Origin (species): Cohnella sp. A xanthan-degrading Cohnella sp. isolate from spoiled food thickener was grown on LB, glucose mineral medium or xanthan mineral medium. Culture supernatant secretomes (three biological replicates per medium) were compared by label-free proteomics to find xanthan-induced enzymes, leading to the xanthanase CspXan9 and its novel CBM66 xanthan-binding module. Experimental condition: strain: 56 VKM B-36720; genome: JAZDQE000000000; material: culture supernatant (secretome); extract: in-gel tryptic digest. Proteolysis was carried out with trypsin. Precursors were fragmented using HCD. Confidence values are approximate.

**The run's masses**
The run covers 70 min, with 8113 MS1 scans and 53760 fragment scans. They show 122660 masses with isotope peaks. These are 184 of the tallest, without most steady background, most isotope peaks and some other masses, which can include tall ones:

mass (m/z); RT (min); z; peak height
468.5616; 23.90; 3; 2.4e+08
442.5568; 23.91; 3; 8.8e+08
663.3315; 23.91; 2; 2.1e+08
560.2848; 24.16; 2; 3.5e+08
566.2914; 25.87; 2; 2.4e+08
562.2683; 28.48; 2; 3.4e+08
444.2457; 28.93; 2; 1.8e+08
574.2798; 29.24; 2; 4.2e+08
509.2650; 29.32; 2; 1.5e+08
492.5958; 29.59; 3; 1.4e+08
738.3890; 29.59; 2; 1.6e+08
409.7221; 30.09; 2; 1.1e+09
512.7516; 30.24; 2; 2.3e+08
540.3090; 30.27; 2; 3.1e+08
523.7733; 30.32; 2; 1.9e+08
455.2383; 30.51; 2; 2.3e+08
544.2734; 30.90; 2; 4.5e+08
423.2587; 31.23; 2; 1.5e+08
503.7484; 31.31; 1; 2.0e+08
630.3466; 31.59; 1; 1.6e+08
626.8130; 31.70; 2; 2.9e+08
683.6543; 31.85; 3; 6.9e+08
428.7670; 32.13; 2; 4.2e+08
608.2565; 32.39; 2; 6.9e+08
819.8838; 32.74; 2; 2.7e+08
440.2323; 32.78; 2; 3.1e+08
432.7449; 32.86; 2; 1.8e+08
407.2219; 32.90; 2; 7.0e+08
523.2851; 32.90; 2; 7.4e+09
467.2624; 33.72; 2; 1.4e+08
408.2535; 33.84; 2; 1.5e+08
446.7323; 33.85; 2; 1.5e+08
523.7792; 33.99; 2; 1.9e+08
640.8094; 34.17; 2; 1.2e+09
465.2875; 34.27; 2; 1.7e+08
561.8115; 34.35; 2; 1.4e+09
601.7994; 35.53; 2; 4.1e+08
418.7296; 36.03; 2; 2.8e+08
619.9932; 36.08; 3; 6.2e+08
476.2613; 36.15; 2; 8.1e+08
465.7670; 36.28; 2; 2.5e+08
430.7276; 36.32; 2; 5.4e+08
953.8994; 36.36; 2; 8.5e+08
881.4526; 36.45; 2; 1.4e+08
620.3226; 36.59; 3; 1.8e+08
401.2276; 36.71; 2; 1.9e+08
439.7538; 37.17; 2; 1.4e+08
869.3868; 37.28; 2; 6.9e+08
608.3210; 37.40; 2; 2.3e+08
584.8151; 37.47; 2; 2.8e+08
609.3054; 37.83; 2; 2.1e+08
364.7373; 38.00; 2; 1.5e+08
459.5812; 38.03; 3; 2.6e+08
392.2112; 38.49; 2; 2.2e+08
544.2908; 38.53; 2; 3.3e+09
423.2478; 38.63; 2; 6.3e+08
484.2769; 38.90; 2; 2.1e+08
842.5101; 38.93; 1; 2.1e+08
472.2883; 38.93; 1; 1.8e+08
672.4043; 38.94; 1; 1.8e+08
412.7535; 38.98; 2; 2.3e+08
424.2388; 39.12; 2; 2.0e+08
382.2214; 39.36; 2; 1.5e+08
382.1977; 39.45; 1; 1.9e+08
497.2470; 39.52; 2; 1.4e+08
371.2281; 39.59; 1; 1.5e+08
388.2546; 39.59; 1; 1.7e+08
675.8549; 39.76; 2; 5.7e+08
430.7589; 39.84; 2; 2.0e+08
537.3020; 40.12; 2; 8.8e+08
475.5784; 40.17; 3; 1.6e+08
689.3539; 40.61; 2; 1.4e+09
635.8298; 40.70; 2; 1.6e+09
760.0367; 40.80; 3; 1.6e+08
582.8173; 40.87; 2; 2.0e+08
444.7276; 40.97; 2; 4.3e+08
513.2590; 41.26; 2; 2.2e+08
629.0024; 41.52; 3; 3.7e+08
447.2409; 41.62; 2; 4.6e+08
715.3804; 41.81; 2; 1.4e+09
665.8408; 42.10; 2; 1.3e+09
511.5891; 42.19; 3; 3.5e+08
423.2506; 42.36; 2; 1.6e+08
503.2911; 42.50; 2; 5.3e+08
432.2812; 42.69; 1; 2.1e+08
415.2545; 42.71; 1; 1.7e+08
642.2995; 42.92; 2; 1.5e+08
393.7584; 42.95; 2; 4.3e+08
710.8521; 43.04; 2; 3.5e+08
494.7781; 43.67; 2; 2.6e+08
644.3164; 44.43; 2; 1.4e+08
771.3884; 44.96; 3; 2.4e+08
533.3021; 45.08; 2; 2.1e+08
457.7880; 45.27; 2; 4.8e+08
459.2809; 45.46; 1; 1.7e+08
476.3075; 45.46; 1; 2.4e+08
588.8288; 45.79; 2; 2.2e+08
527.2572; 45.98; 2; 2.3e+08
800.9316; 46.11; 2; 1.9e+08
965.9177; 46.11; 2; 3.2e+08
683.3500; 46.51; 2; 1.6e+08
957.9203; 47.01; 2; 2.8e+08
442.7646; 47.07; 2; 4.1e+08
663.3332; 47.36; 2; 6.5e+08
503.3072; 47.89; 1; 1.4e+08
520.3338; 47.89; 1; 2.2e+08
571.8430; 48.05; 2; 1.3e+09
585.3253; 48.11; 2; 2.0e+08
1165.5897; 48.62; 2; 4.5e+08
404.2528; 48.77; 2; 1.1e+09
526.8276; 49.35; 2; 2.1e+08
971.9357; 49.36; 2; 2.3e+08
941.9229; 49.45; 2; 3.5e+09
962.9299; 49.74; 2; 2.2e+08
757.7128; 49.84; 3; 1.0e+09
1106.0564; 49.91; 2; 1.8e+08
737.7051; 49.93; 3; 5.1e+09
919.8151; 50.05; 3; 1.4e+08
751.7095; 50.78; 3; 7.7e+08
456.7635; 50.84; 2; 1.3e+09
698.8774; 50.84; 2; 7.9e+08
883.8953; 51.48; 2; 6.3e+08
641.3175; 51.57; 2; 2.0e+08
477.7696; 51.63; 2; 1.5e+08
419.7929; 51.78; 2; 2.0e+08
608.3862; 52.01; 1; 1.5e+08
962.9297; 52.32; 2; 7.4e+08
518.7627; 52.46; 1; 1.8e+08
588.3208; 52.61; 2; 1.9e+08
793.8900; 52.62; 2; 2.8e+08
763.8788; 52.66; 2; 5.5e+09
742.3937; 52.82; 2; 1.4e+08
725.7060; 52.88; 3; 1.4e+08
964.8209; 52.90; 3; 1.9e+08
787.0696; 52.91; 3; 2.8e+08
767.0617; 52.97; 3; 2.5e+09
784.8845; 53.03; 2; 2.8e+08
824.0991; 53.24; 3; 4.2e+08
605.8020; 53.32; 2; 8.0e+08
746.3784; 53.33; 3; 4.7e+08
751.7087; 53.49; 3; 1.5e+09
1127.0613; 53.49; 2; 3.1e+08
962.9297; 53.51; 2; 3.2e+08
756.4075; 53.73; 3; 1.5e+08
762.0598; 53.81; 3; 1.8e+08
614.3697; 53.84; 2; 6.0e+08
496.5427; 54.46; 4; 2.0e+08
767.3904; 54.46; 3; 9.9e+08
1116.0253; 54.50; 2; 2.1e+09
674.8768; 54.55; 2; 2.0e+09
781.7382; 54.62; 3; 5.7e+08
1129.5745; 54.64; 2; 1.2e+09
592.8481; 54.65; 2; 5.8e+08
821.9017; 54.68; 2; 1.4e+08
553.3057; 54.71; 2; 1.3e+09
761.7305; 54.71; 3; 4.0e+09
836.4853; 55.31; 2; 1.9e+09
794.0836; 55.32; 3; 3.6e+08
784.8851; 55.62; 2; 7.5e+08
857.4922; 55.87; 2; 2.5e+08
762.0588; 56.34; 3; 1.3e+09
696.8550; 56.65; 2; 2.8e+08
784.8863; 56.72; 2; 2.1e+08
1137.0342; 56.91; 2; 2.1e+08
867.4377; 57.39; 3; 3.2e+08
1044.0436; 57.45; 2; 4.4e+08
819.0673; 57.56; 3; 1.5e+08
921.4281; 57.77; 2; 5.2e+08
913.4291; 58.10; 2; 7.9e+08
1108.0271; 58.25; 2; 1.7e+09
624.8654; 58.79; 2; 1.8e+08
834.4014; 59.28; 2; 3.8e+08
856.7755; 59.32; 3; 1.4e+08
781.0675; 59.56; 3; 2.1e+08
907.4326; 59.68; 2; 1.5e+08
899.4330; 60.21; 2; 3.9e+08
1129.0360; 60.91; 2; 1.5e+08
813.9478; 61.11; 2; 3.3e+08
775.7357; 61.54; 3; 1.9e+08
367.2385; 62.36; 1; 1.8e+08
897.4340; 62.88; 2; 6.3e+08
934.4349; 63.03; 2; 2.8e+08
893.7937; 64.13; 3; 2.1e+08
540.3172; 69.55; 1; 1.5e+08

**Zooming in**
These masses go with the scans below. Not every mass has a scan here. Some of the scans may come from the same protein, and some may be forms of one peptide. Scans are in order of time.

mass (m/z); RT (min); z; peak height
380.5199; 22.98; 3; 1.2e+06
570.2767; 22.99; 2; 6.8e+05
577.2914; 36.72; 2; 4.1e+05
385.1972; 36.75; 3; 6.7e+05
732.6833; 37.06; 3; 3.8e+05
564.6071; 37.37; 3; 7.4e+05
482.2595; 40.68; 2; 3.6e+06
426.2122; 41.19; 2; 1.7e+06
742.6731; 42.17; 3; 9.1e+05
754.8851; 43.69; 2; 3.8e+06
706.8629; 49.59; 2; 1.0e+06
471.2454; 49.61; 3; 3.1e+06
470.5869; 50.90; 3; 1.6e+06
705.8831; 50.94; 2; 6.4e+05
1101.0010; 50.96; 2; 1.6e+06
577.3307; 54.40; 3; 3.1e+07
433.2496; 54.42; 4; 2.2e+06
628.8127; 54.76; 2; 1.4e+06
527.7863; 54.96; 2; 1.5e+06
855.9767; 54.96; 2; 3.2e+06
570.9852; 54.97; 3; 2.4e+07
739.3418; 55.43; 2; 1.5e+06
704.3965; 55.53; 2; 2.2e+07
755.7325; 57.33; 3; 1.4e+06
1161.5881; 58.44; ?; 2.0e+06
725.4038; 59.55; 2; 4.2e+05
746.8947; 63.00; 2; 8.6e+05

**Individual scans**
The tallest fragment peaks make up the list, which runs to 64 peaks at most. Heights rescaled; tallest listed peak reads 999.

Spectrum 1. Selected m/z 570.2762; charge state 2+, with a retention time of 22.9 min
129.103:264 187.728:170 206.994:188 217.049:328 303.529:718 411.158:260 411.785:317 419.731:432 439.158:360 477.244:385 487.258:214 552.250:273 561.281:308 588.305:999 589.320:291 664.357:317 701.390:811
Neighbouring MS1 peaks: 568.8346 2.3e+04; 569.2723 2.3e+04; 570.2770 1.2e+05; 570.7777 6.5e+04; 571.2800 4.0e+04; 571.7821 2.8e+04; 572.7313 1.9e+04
Assignment: GEDHITNTPR (99%)
Source protein: Glutamate--tRNA ligase (gltX, A0ABT6T945, Cohnella hashimotonis)
Explained peaks: 419.731 (y7++), 439.158 (b4), 477.244 (y8++), 487.258 (y4), 552.250 (b5), 561.281 (parent-H2O++), 588.305 (y5), 701.390 (y6)

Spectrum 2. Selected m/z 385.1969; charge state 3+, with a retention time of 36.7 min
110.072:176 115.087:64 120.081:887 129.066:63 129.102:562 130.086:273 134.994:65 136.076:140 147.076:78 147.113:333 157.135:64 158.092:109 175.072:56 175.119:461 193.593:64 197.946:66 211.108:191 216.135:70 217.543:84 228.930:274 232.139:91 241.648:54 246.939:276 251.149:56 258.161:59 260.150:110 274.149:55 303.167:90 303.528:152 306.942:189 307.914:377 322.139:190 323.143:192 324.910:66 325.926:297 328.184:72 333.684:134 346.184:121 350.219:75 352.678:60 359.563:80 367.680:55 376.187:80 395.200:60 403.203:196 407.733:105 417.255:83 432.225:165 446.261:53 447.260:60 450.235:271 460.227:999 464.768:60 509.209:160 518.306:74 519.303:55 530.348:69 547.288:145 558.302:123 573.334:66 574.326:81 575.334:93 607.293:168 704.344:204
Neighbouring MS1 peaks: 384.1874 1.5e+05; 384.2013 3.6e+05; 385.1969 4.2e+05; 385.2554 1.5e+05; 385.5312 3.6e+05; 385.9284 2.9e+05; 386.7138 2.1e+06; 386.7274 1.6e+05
Assignment: SSKFPFGGNGR (99%)
Source protein: Dihydrolipoyl dehydrogenase (lpdA, A0ABT6TFS5, Cohnella hashimotonis)
Explained peaks: 120.081 (imm. F), 147.076 (a2), 158.092 (y1-NH3), 175.072 (b2), 175.119 (y1), 193.593 (y4-NH3++), 216.135 (internal SK), 232.139 (y2), 274.149 (b5++), 303.167 (b3), 346.184 (y3), 352.678 (y7++), 367.680 (b7-NH3++), 403.203 (y4), 432.225 (b4-H2O), 450.235 (b4), 460.227 (y5), 547.288 (b5), 607.293 (y6), 704.344 (y7)

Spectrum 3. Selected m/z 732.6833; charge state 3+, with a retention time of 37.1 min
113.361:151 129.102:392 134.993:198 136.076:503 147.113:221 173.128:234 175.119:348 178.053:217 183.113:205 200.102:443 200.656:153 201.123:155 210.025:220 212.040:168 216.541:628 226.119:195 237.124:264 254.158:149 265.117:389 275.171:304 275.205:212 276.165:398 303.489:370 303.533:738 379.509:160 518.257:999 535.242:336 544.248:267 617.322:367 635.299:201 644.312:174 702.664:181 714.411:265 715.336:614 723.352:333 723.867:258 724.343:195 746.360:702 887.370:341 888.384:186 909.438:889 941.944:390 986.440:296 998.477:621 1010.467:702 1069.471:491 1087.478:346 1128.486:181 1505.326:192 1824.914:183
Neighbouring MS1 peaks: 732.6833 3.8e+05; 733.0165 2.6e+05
Assignment: unidentified

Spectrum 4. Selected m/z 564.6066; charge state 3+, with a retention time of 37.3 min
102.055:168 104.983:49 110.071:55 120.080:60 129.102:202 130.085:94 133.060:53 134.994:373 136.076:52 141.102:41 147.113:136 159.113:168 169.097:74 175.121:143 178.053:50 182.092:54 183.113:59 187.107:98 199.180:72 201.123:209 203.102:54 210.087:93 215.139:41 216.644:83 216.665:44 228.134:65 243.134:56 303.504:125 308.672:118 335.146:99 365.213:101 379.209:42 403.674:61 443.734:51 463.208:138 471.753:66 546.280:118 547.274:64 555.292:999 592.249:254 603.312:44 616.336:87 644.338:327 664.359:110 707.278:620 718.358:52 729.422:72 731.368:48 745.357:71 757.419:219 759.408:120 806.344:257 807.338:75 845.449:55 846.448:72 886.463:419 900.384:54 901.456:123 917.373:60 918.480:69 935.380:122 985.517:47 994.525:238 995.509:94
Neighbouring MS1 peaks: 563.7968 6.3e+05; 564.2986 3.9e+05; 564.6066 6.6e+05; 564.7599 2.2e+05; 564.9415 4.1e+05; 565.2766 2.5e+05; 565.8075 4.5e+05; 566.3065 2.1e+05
Assignment: none found

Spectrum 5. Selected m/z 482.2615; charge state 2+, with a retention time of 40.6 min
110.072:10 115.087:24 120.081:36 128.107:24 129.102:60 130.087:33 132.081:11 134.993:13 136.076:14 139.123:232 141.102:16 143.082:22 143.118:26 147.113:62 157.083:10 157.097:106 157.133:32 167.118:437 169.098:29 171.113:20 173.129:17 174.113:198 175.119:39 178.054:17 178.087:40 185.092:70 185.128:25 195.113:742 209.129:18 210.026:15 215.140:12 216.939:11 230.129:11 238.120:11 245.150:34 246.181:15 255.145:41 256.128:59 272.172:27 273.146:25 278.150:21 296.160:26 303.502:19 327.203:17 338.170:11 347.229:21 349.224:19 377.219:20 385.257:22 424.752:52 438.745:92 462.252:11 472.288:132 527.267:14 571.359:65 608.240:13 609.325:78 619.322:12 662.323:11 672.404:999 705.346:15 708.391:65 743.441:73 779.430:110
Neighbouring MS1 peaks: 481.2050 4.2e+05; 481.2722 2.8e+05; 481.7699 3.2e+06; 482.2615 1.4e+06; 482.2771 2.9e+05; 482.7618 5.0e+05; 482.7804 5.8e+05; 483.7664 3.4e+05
Assignment: SPAVFDTVK (99%)
Source protein: Glutamate--tRNA ligase (gltX, A0ABT6T945, Cohnella hashimotonis)
Explained peaks: 120.081 (imm. F), 129.102 (y1-H2O), 130.087 (y1-NH3), 147.113 (y1), 157.097 (a2), 185.092 (b2), 238.120 (b3-H2O), 246.181 (y2), 256.128 (b3), 296.160 (y5-H2O++), 347.229 (y3), 438.745 (y8++), 462.252 (y4), 609.325 (y5), 708.391 (y6), 779.430 (y7)

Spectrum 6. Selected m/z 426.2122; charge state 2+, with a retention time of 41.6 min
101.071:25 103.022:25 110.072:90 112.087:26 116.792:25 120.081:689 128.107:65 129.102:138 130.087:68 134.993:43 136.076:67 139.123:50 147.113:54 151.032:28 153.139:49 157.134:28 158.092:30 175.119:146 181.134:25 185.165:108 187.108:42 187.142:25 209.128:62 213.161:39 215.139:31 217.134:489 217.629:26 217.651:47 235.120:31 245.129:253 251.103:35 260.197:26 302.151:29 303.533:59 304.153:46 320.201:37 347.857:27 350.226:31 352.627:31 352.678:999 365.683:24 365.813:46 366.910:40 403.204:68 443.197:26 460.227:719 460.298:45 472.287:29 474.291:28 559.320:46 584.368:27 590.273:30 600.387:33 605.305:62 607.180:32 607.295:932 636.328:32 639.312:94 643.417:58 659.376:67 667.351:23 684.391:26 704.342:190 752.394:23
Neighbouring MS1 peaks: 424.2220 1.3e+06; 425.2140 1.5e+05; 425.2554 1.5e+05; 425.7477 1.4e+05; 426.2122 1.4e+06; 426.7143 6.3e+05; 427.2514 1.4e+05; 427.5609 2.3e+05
Against scan 2, the neutral mass is about 302.16 Da lighter. Shared peaks include scan 2's y1, y4, y5, y6, y7 and y7++. Moved by the same mass: that scan's b5 to 245.129 (b2 here).
Assignment: FPFGGNGR (85%)
Source protein: Dihydrolipoyl dehydrogenase (lpdA, A0ABT6TFS5, Cohnella hashimotonis)
Explained peaks: 112.087 (imm. R-NH3), 120.081 (imm. F), 158.092 (y1-NH3), 175.119 (y1), 217.134 (a2), 245.129 (b2), 302.151 (internal PFG), 304.153 (y6++), 352.678 (y7++), 403.204 (y4), 443.197 (y5-NH3), 460.227 (y5), 590.273 (y6-NH3), 607.295 (y6), 704.342 (y7)

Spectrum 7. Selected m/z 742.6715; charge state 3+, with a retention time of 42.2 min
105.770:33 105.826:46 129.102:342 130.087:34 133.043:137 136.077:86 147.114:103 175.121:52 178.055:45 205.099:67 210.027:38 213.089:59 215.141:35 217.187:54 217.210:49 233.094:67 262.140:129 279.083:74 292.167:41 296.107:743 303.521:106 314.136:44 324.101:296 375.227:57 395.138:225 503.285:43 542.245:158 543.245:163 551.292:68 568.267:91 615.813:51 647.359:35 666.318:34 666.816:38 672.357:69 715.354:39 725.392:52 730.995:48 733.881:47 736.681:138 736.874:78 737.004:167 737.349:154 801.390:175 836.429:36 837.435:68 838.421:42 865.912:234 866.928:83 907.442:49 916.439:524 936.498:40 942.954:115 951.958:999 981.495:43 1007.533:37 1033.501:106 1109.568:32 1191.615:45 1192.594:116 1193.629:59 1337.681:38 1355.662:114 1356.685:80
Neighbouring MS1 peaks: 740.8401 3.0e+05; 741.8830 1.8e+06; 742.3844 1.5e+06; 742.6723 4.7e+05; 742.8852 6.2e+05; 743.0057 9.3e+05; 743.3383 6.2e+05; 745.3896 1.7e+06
Assignment: C[Carbamidomethyl]YATEEELEAEREEQLAR (99%)
Source protein: Glutamate--tRNA ligase (gltX, A0ABT6T945, Cohnella hashimotonis)
Explained peaks: 133.043 (a1), 136.077 (imm. Y), 175.121 (y1), 296.107 (a2), 324.101 (b2), 395.138 (b3), 551.292 (y9++), 615.813 (y10++), 672.357 (y11++), 736.681 (parent-H2O+++), 736.874 (y12++), 737.004 (parent-NH3+++), 801.390 (y13++), 865.912 (y14++), 907.442 (y15-H2O++), 916.439 (y15++), 942.954 (y16-H2O++), 951.958 (y16++), 1033.501 (y17++)

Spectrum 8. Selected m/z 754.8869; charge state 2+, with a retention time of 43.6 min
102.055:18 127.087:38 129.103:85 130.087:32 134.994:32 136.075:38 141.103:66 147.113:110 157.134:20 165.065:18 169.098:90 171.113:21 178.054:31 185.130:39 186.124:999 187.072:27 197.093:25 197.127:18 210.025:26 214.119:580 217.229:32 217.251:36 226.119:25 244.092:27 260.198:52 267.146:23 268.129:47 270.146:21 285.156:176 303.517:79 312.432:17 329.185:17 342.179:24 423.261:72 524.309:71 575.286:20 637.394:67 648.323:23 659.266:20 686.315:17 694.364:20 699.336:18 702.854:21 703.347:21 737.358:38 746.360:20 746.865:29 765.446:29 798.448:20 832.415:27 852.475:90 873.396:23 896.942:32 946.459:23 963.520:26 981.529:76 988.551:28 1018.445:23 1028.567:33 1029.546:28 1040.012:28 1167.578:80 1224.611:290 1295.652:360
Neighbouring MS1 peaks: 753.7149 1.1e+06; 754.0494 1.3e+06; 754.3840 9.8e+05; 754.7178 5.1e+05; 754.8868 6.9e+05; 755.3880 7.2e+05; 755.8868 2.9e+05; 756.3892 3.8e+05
Assignment: NVAGGEESQLTYLK (99%)
Source protein: Glutamate--tRNA ligase (gltX, A0ABT6T945, Cohnella hashimotonis)
Explained peaks: 102.055 (imm. E), 129.103 (y1-H2O), 130.087 (y1-NH3), 136.075 (imm. Y), 147.113 (y1), 171.113 (internal VA), 186.124 (a2), 187.072 (internal GE), 197.093 (b2-NH3), 214.119 (b2), 244.092 (internal GGE), 260.198 (y2), 267.146 (b3-H2O), 268.129 (b3-NH3), 285.156 (b3), 329.185 (internal SQL), 342.179 (b4), 423.261 (y3), 524.309 (y4), 637.394 (y5), 648.323 (y12++), 765.446 (y6), 852.475 (y7), 963.520 (y8-H2O), 981.529 (y8), 1167.578 (y10), 1224.611 (y11), 1295.652 (y12)

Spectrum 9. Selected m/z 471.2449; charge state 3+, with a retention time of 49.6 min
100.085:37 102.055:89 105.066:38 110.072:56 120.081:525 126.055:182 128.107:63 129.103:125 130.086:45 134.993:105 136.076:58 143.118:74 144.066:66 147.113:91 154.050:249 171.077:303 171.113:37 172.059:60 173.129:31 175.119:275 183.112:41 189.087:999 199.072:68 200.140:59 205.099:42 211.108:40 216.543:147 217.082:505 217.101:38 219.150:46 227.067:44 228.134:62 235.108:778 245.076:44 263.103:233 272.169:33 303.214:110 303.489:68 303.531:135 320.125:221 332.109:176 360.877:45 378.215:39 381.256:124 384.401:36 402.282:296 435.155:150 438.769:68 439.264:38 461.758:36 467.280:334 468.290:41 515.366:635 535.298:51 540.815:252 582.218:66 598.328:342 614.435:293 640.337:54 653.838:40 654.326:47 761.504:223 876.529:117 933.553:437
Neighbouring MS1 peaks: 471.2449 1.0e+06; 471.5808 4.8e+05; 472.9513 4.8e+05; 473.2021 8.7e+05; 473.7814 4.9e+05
Assignment: SEDFGDFVIVKR (99%)
Source protein: Glutamate--tRNA ligase (gltX, A0ABT6T945, Cohnella hashimotonis)
Explained peaks: 102.055 (imm. E), 120.081 (imm. F), 175.119 (y1), 189.087 (a2), 199.072 (b2-H2O), 205.099 (internal FG), 217.082 (b2), 227.067 (internal ED-H2O), 235.108 (internal DF-CO), 245.076 (internal ED), 263.103 (internal DF), 303.214 (y2), 320.125 (internal DFG), 332.109 (b3), 360.877 (y9+++), 381.256 (y6++), 402.282 (y3), 435.155 (internal DFGD), 438.769 (y7++), 467.280 (y8++), 515.366 (y4), 540.815 (y9++), 598.328 (y10++), 614.435 (y5), 653.838 (y11-H2O++), 761.504 (y6), 876.529 (y7), 933.553 (y8)

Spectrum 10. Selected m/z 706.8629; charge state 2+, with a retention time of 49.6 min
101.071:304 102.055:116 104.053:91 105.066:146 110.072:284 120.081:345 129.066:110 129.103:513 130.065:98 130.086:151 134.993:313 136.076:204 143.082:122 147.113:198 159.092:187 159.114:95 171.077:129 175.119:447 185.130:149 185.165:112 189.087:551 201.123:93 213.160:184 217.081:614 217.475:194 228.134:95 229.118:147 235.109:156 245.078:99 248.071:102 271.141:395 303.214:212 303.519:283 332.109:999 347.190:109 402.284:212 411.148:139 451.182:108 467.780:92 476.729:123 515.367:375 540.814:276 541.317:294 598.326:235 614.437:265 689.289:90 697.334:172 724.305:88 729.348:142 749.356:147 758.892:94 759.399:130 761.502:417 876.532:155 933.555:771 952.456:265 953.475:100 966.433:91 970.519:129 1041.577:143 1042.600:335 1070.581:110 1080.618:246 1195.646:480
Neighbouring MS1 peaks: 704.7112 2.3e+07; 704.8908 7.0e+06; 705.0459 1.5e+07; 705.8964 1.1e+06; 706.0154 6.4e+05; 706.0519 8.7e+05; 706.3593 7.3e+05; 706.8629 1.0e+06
Assignment: SEDFGDFVIVKR selected as M+1 (99%)
Source protein: Glutamate--tRNA ligase (gltX, A0ABT6T945, Cohnella hashimotonis)
Explained peaks: 102.055 (imm. E), 120.081 (imm. F), 175.119 (y1), 185.165 (internal VI-CO), 189.087 (a2), 213.160 (internal VI), 217.081 (b2), 245.078 (internal ED), 303.214 (y2), 332.109 (b3), 402.284 (y3), 515.367 (y4), 540.814 (y9++), 541.317 (y9++ M+1), 598.326 (y10++), 614.437 (y5), 761.502 (y6), 876.532 (y7), 933.555 (y8), 1080.618 (y9), 1195.646 (y10)

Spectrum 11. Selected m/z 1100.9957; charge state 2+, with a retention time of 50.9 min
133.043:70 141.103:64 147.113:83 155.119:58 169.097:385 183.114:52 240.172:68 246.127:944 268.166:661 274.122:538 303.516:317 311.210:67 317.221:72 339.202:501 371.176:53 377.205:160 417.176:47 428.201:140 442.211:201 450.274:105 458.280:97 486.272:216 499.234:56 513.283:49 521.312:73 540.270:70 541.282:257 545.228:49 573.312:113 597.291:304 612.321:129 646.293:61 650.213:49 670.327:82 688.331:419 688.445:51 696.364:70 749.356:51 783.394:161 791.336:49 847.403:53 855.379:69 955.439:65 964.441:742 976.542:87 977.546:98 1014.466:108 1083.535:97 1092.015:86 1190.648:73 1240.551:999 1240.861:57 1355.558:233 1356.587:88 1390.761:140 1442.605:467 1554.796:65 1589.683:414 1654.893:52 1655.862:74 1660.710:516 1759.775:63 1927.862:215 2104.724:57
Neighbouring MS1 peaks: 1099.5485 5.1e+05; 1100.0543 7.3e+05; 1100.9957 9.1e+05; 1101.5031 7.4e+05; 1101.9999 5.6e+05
Assignment: C[Carbamidomethyl]IPAVAFSDPEC[Carbamidomethyl]ASVGYTEK (99%)
Source protein: Dihydrolipoyl dehydrogenase (lpdA, A0ABT6TFS5, Cohnella hashimotonis)
Explained peaks: 133.043 (a1), 141.103 (internal PA-CO), 147.113 (y1), 169.097 (internal PA), 246.127 (a2), 268.166 (internal PAV), 274.122 (b2), 339.202 (internal PAVA), 371.176 (b3), 377.205 (y3), 442.211 (b4), 486.272 (internal PAVAF), 513.283 (a5), 540.270 (y4), 541.282 (b5), 597.291 (y5), 612.321 (b6), 696.364 (y6), 783.394 (y7), 955.439 (y18-H2O++), 964.441 (y18++), 1014.466 (y9), 1240.551 (y11), 1355.558 (y12), 1442.605 (y13), 1589.683 (y14), 1660.710 (y15), 1759.775 (y16), 1927.862 (y18)

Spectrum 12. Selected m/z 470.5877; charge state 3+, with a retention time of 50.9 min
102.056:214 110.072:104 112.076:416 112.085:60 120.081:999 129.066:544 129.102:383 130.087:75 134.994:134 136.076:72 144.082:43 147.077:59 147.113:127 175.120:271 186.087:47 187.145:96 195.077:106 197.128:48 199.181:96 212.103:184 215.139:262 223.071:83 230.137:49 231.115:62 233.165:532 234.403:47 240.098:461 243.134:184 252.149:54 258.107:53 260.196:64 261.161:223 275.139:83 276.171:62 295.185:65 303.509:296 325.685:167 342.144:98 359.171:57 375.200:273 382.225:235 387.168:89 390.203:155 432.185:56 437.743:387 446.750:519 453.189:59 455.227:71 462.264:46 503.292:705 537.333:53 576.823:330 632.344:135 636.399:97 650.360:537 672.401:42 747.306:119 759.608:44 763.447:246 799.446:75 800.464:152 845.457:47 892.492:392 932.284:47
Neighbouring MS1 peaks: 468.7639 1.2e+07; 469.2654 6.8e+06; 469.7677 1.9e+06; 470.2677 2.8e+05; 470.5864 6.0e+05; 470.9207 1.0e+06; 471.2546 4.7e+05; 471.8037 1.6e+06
Assignment: EQFIEIFKAER (99%)
Source protein: Glutamate--tRNA ligase (gltX, A0ABT6T945, Cohnella hashimotonis)
Explained peaks: 102.056 (a1), 112.085 (imm. R-NH3), 120.081 (imm. F), 175.120 (y1), 215.139 (internal IE-CO), 233.165 (internal FI-CO), 240.098 (b2-H2O), 243.134 (internal IE), 252.149 (y4++), 258.107 (b2), 261.161 (internal FI), 276.171 (internal FK), 325.685 (y5++), 375.200 (y3), 382.225 (y6++), 387.168 (b3-H2O), 390.203 (internal FIE), 437.743 (y7-H2O++), 446.750 (y7++), 503.292 (y4), 576.823 (y9++), 632.344 (y5-H2O), 650.360 (y5), 763.447 (y6), 892.492 (y7)

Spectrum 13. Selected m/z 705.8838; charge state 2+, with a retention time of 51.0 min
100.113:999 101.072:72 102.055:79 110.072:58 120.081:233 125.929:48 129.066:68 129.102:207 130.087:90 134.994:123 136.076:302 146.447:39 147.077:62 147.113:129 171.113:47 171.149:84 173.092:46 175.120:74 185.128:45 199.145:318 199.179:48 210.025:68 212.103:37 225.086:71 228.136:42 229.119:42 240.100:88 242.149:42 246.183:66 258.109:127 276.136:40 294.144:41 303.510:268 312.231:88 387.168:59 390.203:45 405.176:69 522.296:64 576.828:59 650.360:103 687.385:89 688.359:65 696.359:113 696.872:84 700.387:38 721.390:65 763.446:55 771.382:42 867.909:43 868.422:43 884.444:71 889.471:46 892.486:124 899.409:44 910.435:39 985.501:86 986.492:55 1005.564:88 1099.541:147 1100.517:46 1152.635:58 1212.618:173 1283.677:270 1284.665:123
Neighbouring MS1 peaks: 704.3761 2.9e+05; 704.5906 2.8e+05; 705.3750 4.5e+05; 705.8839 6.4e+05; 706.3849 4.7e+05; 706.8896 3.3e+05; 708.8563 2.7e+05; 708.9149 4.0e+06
Assignment: EQFIEIFKAER selected as M+1 (90%)
Source protein: Glutamate--tRNA ligase (gltX, A0ABT6T945, Cohnella hashimotonis)
Explained peaks: 101.072 (imm. Q), 102.055 (a1), 120.081 (imm. F), 175.120 (y1), 240.100 (b2-H2O), 258.109 (b2), 387.168 (b3-H2O), 390.203 (internal FIE), 405.176 (b3), 576.828 (y9++), 650.360 (y5), 696.359 (parent-H2O++), 696.872 (parent-NH3++), 763.446 (y6), 892.486 (y7), 1005.564 (y8), 1152.635 (y9)

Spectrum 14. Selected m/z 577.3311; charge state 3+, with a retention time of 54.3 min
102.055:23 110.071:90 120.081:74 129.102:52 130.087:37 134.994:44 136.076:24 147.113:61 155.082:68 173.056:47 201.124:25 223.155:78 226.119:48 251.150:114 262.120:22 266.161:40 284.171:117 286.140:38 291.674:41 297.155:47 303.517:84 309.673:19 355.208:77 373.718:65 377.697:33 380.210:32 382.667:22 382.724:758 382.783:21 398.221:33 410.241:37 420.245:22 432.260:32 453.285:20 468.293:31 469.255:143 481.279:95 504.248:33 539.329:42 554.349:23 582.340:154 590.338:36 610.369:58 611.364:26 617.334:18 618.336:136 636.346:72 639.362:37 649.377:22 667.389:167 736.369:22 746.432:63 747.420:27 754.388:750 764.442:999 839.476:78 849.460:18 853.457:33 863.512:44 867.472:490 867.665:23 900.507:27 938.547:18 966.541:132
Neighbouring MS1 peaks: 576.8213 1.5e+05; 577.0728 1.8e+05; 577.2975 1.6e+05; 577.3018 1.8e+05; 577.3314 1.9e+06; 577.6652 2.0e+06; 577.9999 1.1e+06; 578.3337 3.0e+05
Assignment: HIFAIGDIVPGAALAHK (99%)
Source protein: Dihydrolipoyl dehydrogenase (lpdA, A0ABT6TFS5, Cohnella hashimotonis)
Explained peaks: 110.071 (imm. H), 120.081 (imm. F), 129.102 (y1-H2O), 130.087 (y1-NH3), 147.113 (y1), 155.082 (internal PG), 173.056 (internal GD), 223.155 (a2), 226.119 (internal PGA), 251.150 (b2), 266.161 (y2-H2O), 284.171 (y2), 286.140 (internal IGD), 291.674 (b5++), 297.155 (internal PGAA), 355.208 (y3), 377.697 (b7++), 380.210 (b3-H2O), 382.724 (y8++), 398.221 (b3), 410.241 (internal PGAAL), 432.260 (y9++), 468.293 (y4), 469.255 (b4), 481.279 (internal PGAALA), 539.329 (y5), 554.349 (a5), 582.340 (b5), 610.369 (y6), 611.364 (a6), 639.362 (b6), 667.389 (y7), 747.420 (y8-NH3), 754.388 (b7), 764.442 (y8), 839.476 (a8), 849.460 (b8-H2O), 863.512 (y9), 867.472 (b8), 938.547 (a9), 966.541 (b9)

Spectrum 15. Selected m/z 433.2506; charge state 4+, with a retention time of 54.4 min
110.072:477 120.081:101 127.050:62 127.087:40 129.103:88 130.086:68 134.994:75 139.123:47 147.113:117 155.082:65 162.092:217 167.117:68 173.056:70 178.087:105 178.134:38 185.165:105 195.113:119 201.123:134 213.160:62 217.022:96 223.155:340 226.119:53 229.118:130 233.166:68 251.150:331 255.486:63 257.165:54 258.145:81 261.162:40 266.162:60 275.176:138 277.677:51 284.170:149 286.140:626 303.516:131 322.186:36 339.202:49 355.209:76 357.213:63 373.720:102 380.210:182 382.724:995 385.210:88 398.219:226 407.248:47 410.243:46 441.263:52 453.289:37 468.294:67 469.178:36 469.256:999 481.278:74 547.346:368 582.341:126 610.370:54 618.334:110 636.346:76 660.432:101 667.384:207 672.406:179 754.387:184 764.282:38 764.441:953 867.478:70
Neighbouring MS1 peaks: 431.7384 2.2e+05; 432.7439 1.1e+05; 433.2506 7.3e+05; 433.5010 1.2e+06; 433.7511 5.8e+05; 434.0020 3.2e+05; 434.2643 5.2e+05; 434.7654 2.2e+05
Same neutral mass as scan 14, in a different charge state and at about the same time. Recurring here: that scan's y1, y2, y3, y4, y6, y7, y8 and y8++.
Assignment: HIFAIGDIVPGAALAHK (99%)
Source protein: Dihydrolipoyl dehydrogenase (lpdA, A0ABT6TFS5, Cohnella hashimotonis)
Explained peaks: 110.072 (imm. H), 120.081 (imm. F), 127.087 (internal PG-CO), 129.103 (y1-H2O), 130.086 (y1-NH3), 147.113 (y1), 155.082 (internal PG), 173.056 (internal GD), 185.165 (internal IV-CO), 201.123 (internal DI-CO), 213.160 (internal IV), 223.155 (a2), 226.119 (internal PGA), 229.118 (internal DI), 233.166 (internal IF-CO), 251.150 (b2), 255.486 (y8+++), 261.162 (internal IF), 266.162 (y2-H2O), 284.170 (y2), 286.140 (internal IGD), 322.186 (internal LAH), 355.209 (y3), 380.210 (b3-H2O), 382.724 (y8++), 385.210 (internal GDIV), 398.219 (b3), 410.243 (internal PGAAL), 441.263 (a4), 468.294 (y4), 469.256 (b4), 481.278 (internal PGAALA), 582.341 (b5), 610.370 (y6), 667.384 (y7), 754.387 (b7), 764.441 (y8), 867.478 (b8)

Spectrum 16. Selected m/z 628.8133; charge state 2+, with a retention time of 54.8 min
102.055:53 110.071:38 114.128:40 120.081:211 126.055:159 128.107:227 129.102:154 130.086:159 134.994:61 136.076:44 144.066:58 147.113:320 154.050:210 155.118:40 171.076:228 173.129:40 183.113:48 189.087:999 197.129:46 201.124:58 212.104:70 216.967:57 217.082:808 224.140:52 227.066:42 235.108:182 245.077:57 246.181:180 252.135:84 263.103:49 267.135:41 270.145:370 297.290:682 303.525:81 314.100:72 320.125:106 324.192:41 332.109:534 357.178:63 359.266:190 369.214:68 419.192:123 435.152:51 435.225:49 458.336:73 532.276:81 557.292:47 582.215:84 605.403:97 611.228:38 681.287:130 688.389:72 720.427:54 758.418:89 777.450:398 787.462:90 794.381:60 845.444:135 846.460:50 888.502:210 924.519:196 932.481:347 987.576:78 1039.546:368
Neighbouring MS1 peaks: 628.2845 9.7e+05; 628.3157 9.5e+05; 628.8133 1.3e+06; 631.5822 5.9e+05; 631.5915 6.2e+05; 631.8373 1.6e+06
Assignment: SEDFGDFVIVK selected as M+1 (99%)
Source protein: Glutamate--tRNA ligase (gltX, A0ABT6T945, Cohnella hashimotonis)
Explained peaks: 102.055 (imm. E), 120.081 (imm. F), 129.102 (y1-H2O), 130.086 (y1-NH3), 147.113 (y1), 189.087 (a2), 217.082 (b2), 227.066 (internal ED-H2O), 235.108 (internal DF-CO), 245.077 (internal ED), 246.181 (y2), 263.103 (internal DF), 314.100 (b3-H2O), 320.125 (internal DFG), 332.109 (b3), 359.266 (y3), 419.192 (internal GDFV), 435.152 (internal DFGD), 458.336 (y4), 605.403 (y5), 720.427 (y6), 777.450 (y7), 924.519 (y8), 1039.546 (y9)

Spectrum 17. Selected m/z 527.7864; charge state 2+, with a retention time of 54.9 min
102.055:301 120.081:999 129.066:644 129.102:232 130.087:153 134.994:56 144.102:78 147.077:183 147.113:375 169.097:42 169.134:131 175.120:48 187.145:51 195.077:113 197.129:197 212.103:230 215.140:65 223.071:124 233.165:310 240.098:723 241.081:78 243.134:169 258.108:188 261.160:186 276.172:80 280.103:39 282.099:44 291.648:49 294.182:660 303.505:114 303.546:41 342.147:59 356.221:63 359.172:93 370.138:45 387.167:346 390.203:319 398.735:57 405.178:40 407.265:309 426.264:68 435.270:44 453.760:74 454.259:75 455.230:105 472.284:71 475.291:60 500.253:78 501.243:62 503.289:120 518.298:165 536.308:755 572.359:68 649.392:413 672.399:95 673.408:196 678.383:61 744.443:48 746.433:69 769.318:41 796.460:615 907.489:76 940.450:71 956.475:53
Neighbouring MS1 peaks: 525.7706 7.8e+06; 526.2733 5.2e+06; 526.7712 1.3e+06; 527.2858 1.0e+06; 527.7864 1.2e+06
Assignment: EQFIEIFK selected as M+1 (99%)
Source protein: Glutamate--tRNA ligase (gltX, A0ABT6T945, Cohnella hashimotonis)
Explained peaks: 102.055 (a1), 120.081 (imm. F), 129.102 (y1-H2O), 130.087 (y1-NH3), 147.113 (y1), 215.140 (internal IE-CO), 233.165 (internal FI-CO), 240.098 (b2-H2O), 241.081 (b2-NH3), 243.134 (internal IE), 258.108 (b2), 261.160 (internal FI), 276.172 (y2-H2O), 294.182 (y2), 356.221 (internal IEI), 387.167 (b3-H2O), 390.203 (internal FIE), 398.735 (y6++), 405.178 (b3), 407.265 (y3), 453.760 (y7-H2O++), 454.259 (y7-H2O++ M+1), 500.253 (b4-H2O), 503.289 (internal FIEI), 518.298 (y4-H2O), 536.308 (y4), 649.392 (y5), 796.460 (y6), 907.489 (y7-NH3)

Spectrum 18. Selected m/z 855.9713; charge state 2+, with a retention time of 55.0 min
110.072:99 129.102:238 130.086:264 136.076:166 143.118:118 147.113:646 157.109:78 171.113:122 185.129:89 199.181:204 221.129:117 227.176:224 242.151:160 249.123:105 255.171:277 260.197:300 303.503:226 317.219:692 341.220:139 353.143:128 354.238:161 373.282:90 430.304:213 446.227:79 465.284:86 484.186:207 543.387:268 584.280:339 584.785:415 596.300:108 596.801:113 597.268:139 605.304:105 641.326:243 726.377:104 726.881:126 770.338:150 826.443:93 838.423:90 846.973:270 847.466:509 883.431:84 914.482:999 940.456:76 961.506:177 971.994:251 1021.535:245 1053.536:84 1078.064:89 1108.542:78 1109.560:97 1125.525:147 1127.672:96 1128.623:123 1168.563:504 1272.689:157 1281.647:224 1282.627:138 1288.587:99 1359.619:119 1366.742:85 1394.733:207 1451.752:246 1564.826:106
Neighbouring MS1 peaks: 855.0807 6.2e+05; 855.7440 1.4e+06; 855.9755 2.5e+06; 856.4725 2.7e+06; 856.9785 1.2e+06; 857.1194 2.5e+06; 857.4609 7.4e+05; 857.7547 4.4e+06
Assignment: RPNTDGELGLDLIGIK (99%)
Source protein: Dihydrolipoyl dehydrogenase (lpdA, A0ABT6TFS5, Cohnella hashimotonis)
Explained peaks: 129.102 (y1-H2O), 130.086 (y1-NH3), 143.118 (internal LG-CO), 147.113 (y1), 171.113 (internal LG), 199.181 (internal LI-CO), 227.176 (internal LI), 260.197 (y2), 317.219 (y3), 430.304 (y4), 543.387 (y5), 584.280 (b5), 584.785 (b11++), 641.326 (b12++), 726.377 (b14++), 726.881 (b14++ M+1), 770.338 (b7), 846.973 (parent-H2O++), 847.466 (parent-NH3++), 883.431 (b8), 940.456 (b9), 1053.536 (b10), 1127.672 (y11), 1168.563 (b11), 1281.647 (b12), 1366.742 (a13), 1394.733 (b13), 1451.752 (b14), 1564.826 (b15)

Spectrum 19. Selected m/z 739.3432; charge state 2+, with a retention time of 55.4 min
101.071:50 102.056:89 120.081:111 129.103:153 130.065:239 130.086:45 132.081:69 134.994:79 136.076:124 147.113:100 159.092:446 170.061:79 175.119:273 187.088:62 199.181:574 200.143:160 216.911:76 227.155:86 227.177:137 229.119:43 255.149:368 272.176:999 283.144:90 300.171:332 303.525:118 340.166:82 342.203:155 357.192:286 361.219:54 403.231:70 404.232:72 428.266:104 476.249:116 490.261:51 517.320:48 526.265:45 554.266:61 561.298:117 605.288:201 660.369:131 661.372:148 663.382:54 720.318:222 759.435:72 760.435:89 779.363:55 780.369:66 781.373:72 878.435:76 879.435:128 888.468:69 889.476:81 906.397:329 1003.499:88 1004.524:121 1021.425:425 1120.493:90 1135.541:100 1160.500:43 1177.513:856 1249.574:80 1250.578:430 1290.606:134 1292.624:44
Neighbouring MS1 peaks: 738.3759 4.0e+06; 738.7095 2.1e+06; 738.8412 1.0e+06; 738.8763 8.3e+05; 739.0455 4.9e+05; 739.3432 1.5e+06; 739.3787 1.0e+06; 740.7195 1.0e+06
Assignment: WLGVDWDESVDR selected as M+1 (99%)
Source protein: Glutamate--tRNA ligase (gltX, A0ABT6T945, Cohnella hashimotonis)
Explained peaks: 102.056 (imm. E), 159.092 (imm. W), 175.119 (y1), 272.176 (a2), 300.171 (b2), 357.192 (b3), 476.249 (y4), 605.288 (y5), 720.318 (y6), 906.397 (y7), 1021.425 (y8), 1120.493 (y9), 1177.513 (y10), 1290.606 (y11)

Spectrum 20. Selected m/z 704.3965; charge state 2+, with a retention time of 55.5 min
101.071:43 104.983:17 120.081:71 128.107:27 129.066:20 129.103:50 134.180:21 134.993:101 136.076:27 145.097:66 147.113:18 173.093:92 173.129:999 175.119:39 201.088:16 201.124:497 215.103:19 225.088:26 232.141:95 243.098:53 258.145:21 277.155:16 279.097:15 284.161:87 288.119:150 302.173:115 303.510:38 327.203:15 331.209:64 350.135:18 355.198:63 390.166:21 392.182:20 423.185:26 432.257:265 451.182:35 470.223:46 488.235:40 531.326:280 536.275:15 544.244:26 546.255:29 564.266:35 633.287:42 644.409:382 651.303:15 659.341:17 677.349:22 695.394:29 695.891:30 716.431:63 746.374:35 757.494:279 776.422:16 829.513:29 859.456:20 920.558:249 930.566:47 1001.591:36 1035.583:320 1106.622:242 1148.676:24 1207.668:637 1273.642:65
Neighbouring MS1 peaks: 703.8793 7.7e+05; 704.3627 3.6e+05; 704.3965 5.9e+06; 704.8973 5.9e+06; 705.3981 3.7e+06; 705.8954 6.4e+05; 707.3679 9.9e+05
Assignment: TVTADYLLVTVGR (99%)
Source protein: Dihydrolipoyl dehydrogenase (lpdA, A0ABT6TFS5, Cohnella hashimotonis)
Explained peaks: 136.076 (imm. Y), 145.097 (internal TA-CO), 173.093 (internal TA), 173.129 (a2), 175.119 (y1), 201.124 (b2), 232.141 (y2), 258.145 (internal TVG), 277.155 (internal YL), 279.097 (internal DY), 284.161 (b3-H2O), 288.119 (internal TAD), 302.173 (b3), 331.209 (y3), 350.135 (internal ADY), 355.198 (b4-H2O), 392.182 (internal DYL), 432.257 (y4), 451.182 (internal TADY), 470.223 (b5-H2O), 488.235 (b5), 531.326 (y5), 633.287 (b6-H2O), 644.409 (y6), 651.303 (b6), 695.394 (parent-H2O++), 695.891 (parent-H2O++ M+1), 746.374 (b7-H2O), 757.494 (y7), 859.456 (b8-H2O), 920.558 (y8), 1035.583 (y9), 1106.622 (y10), 1207.668 (y11)

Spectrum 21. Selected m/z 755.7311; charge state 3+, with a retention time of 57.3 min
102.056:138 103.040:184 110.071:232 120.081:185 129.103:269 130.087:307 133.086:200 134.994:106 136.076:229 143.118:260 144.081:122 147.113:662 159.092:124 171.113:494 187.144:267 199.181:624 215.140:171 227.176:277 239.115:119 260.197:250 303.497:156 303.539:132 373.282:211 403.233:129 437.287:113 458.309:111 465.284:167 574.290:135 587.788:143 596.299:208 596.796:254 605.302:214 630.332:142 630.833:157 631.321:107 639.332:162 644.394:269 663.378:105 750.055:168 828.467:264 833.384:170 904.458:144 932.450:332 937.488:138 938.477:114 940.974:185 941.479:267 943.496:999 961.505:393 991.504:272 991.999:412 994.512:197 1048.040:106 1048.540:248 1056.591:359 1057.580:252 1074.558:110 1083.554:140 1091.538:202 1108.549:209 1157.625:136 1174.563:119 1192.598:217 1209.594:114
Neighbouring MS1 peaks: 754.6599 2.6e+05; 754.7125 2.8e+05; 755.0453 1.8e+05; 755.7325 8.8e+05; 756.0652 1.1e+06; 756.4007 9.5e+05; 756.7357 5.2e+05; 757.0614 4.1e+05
Assignment: VALTGQM[Oxidation]HGPDLNGTIWLLGR (65%)
Source protein: Glutamate--tRNA ligase (gltX, A0ABT6T945, Cohnella hashimotonis), if the peptide is right
Explained peaks: 110.071 (imm. H), 143.118 (a2), 159.092 (imm. W), 171.113 (b2), 458.309 (y4), 644.394 (y5), 750.055 (parent-NH3+++), 904.458 (b17++), 932.450 (y17-NH3++), 940.974 (y17++), 941.479 (y17++ M+1), 991.504 (y18++), 991.999 (y18++ M+1), 1048.040 (y19++), 1048.540 (y19++ M+1), 1074.558 (y20-H2O++), 1083.554 (y20++)

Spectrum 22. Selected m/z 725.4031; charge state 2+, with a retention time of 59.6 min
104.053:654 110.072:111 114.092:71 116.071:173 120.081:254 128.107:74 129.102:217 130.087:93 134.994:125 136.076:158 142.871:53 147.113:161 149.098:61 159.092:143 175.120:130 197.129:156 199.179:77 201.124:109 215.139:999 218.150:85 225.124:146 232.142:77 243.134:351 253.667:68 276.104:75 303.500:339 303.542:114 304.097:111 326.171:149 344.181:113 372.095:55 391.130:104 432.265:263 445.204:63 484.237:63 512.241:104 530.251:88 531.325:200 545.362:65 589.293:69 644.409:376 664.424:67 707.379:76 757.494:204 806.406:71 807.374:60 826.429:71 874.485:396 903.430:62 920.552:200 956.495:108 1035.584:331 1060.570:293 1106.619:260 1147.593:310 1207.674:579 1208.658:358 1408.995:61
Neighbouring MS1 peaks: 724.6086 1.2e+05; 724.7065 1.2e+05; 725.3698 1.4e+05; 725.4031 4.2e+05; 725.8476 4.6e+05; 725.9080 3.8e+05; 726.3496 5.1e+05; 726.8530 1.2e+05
Compared with scan 20, the neutral mass is about 42.01 Da heavier. Shared peaks include that scan's y4, y5, y6, y7, y8, y9, y10 and y11. Shifted by that mass: scan 20's b2 to 243.134, b3 to 344.181, b5 to 530.251.
Assignment: [Acetyl]-TVTADYLLVTVGR (75%)
Source protein: Dihydrolipoyl dehydrogenase (lpdA, A0ABT6TFS5, Cohnella hashimotonis), if the peptide is right
Explained peaks: 116.071 (a1), 136.076 (imm. Y), 175.120 (y1), 201.124 (internal VT), 215.139 (a2), 225.124 (b2-H2O), 232.142 (y2), 243.134 (b2), 326.171 (b3-H2O), 344.181 (b3), 432.265 (y4), 512.241 (b5-H2O), 530.251 (b5), 531.325 (y5), 644.409 (y6), 757.494 (y7), 806.406 (b7), 920.552 (y8), 1035.584 (y9), 1106.619 (y10), 1207.674 (y11)

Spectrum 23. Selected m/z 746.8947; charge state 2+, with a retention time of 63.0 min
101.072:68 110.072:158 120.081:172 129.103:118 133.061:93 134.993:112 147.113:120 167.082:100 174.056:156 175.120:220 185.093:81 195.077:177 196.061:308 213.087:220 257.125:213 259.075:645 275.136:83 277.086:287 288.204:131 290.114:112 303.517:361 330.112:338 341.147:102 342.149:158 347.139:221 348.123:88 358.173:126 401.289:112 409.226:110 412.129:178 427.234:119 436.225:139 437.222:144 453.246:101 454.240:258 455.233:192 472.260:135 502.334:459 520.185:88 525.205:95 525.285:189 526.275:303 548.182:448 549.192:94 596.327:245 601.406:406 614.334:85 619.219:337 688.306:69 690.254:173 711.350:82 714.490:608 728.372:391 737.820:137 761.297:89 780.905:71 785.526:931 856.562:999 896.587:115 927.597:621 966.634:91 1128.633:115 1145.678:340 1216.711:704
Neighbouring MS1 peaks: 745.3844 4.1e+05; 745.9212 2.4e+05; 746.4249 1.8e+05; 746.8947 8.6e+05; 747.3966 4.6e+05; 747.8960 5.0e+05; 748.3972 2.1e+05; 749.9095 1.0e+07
Assignment: EM[Oxidation]AW[Dioxidation]AAALVTLLR (90%)
Source protein: Glutamate--tRNA ligase (gltX, A0ABT6T945, Cohnella hashimotonis)
Explained peaks: 175.120 (y1), 213.087 (b2-CH4SO), 259.075 (b2-H2O), 277.086 (b2), 288.204 (y2), 290.114 (internal AW[Dioxidation]), 330.112 (b3-H2O), 348.123 (b3), 401.289 (y3), 502.334 (y4), 548.182 (b4-H2O), 601.406 (y5), 619.219 (b5-H2O), 690.254 (b6-H2O), 714.490 (y6), 761.297 (b7-H2O), 785.526 (y7), 856.562 (y8), 927.597 (y9), 1145.678 (y10), 1216.711 (y11)

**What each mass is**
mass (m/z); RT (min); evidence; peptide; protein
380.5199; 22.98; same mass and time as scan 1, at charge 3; GEDHITNTPR; gltX
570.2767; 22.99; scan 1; GEDHITNTPR; gltX
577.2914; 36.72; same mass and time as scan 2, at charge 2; SSKFPFGGNGR; lpdA
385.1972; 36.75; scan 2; SSKFPFGGNGR; lpdA
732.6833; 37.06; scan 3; unknown; -
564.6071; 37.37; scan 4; unknown; -
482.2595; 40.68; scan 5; SPAVFDTVK; gltX
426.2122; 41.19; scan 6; FPFGGNGR; lpdA
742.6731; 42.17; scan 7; C[Carbamidomethyl]YATEEELEAEREEQLAR; gltX
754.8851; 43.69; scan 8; NVAGGEESQLTYLK; gltX
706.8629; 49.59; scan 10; SEDFGDFVIVKR selected as M+1; gltX
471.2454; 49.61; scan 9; SEDFGDFVIVKR; gltX
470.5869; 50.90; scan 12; EQFIEIFKAER; gltX
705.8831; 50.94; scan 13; EQFIEIFKAER selected as M+1; gltX
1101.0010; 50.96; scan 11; C[Carbamidomethyl]IPAVAFSDPEC[Carbamidomethyl]ASVGYTEK; lpdA
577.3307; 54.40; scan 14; HIFAIGDIVPGAALAHK; lpdA
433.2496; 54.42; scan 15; HIFAIGDIVPGAALAHK; lpdA
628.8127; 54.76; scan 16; SEDFGDFVIVK selected as M+1; gltX
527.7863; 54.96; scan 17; EQFIEIFK selected as M+1; gltX
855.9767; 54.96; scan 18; RPNTDGELGLDLIGIK; lpdA
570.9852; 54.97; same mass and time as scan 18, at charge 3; RPNTDGELGLDLIGIK; lpdA
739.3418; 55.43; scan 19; WLGVDWDESVDR selected as M+1; gltX
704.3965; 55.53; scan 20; TVTADYLLVTVGR; lpdA
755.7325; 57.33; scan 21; VALTGQM[Oxidation]HGPDLNGTIWLLGR (uncertain); gltX, if the peptide is right
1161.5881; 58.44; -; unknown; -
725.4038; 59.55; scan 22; [Acetyl]-TVTADYLLVTVGR (uncertain); lpdA, if the peptide is right
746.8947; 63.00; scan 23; EM[Oxidation]AW[Dioxidation]AAALVTLLR; gltX

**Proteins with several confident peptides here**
- Scans 1, 5, 7, 8, 9, 10, 12, 13, 16, 17, 19 and 23: 10 peptides of Glutamate--tRNA ligase (gltX, A0ABT6T945, Cohnella hashimotonis). These scans cover residues 55-80, 115-132, 186-197, 222-231, 305-315, 319-327 and 366-378 of its 497 residues. Scan 21 may belong here too.
- Scans 2, 6, 11, 14, 15, 18 and 20: 6 peptides of Dihydrolipoyl dehydrogenase (lpdA, A0ABT6TFS5, Cohnella hashimotonis). These scans cover residues 262-290, 309-325, 348-367 and 378-388 of its 473 residues. Scan 22 may belong here too.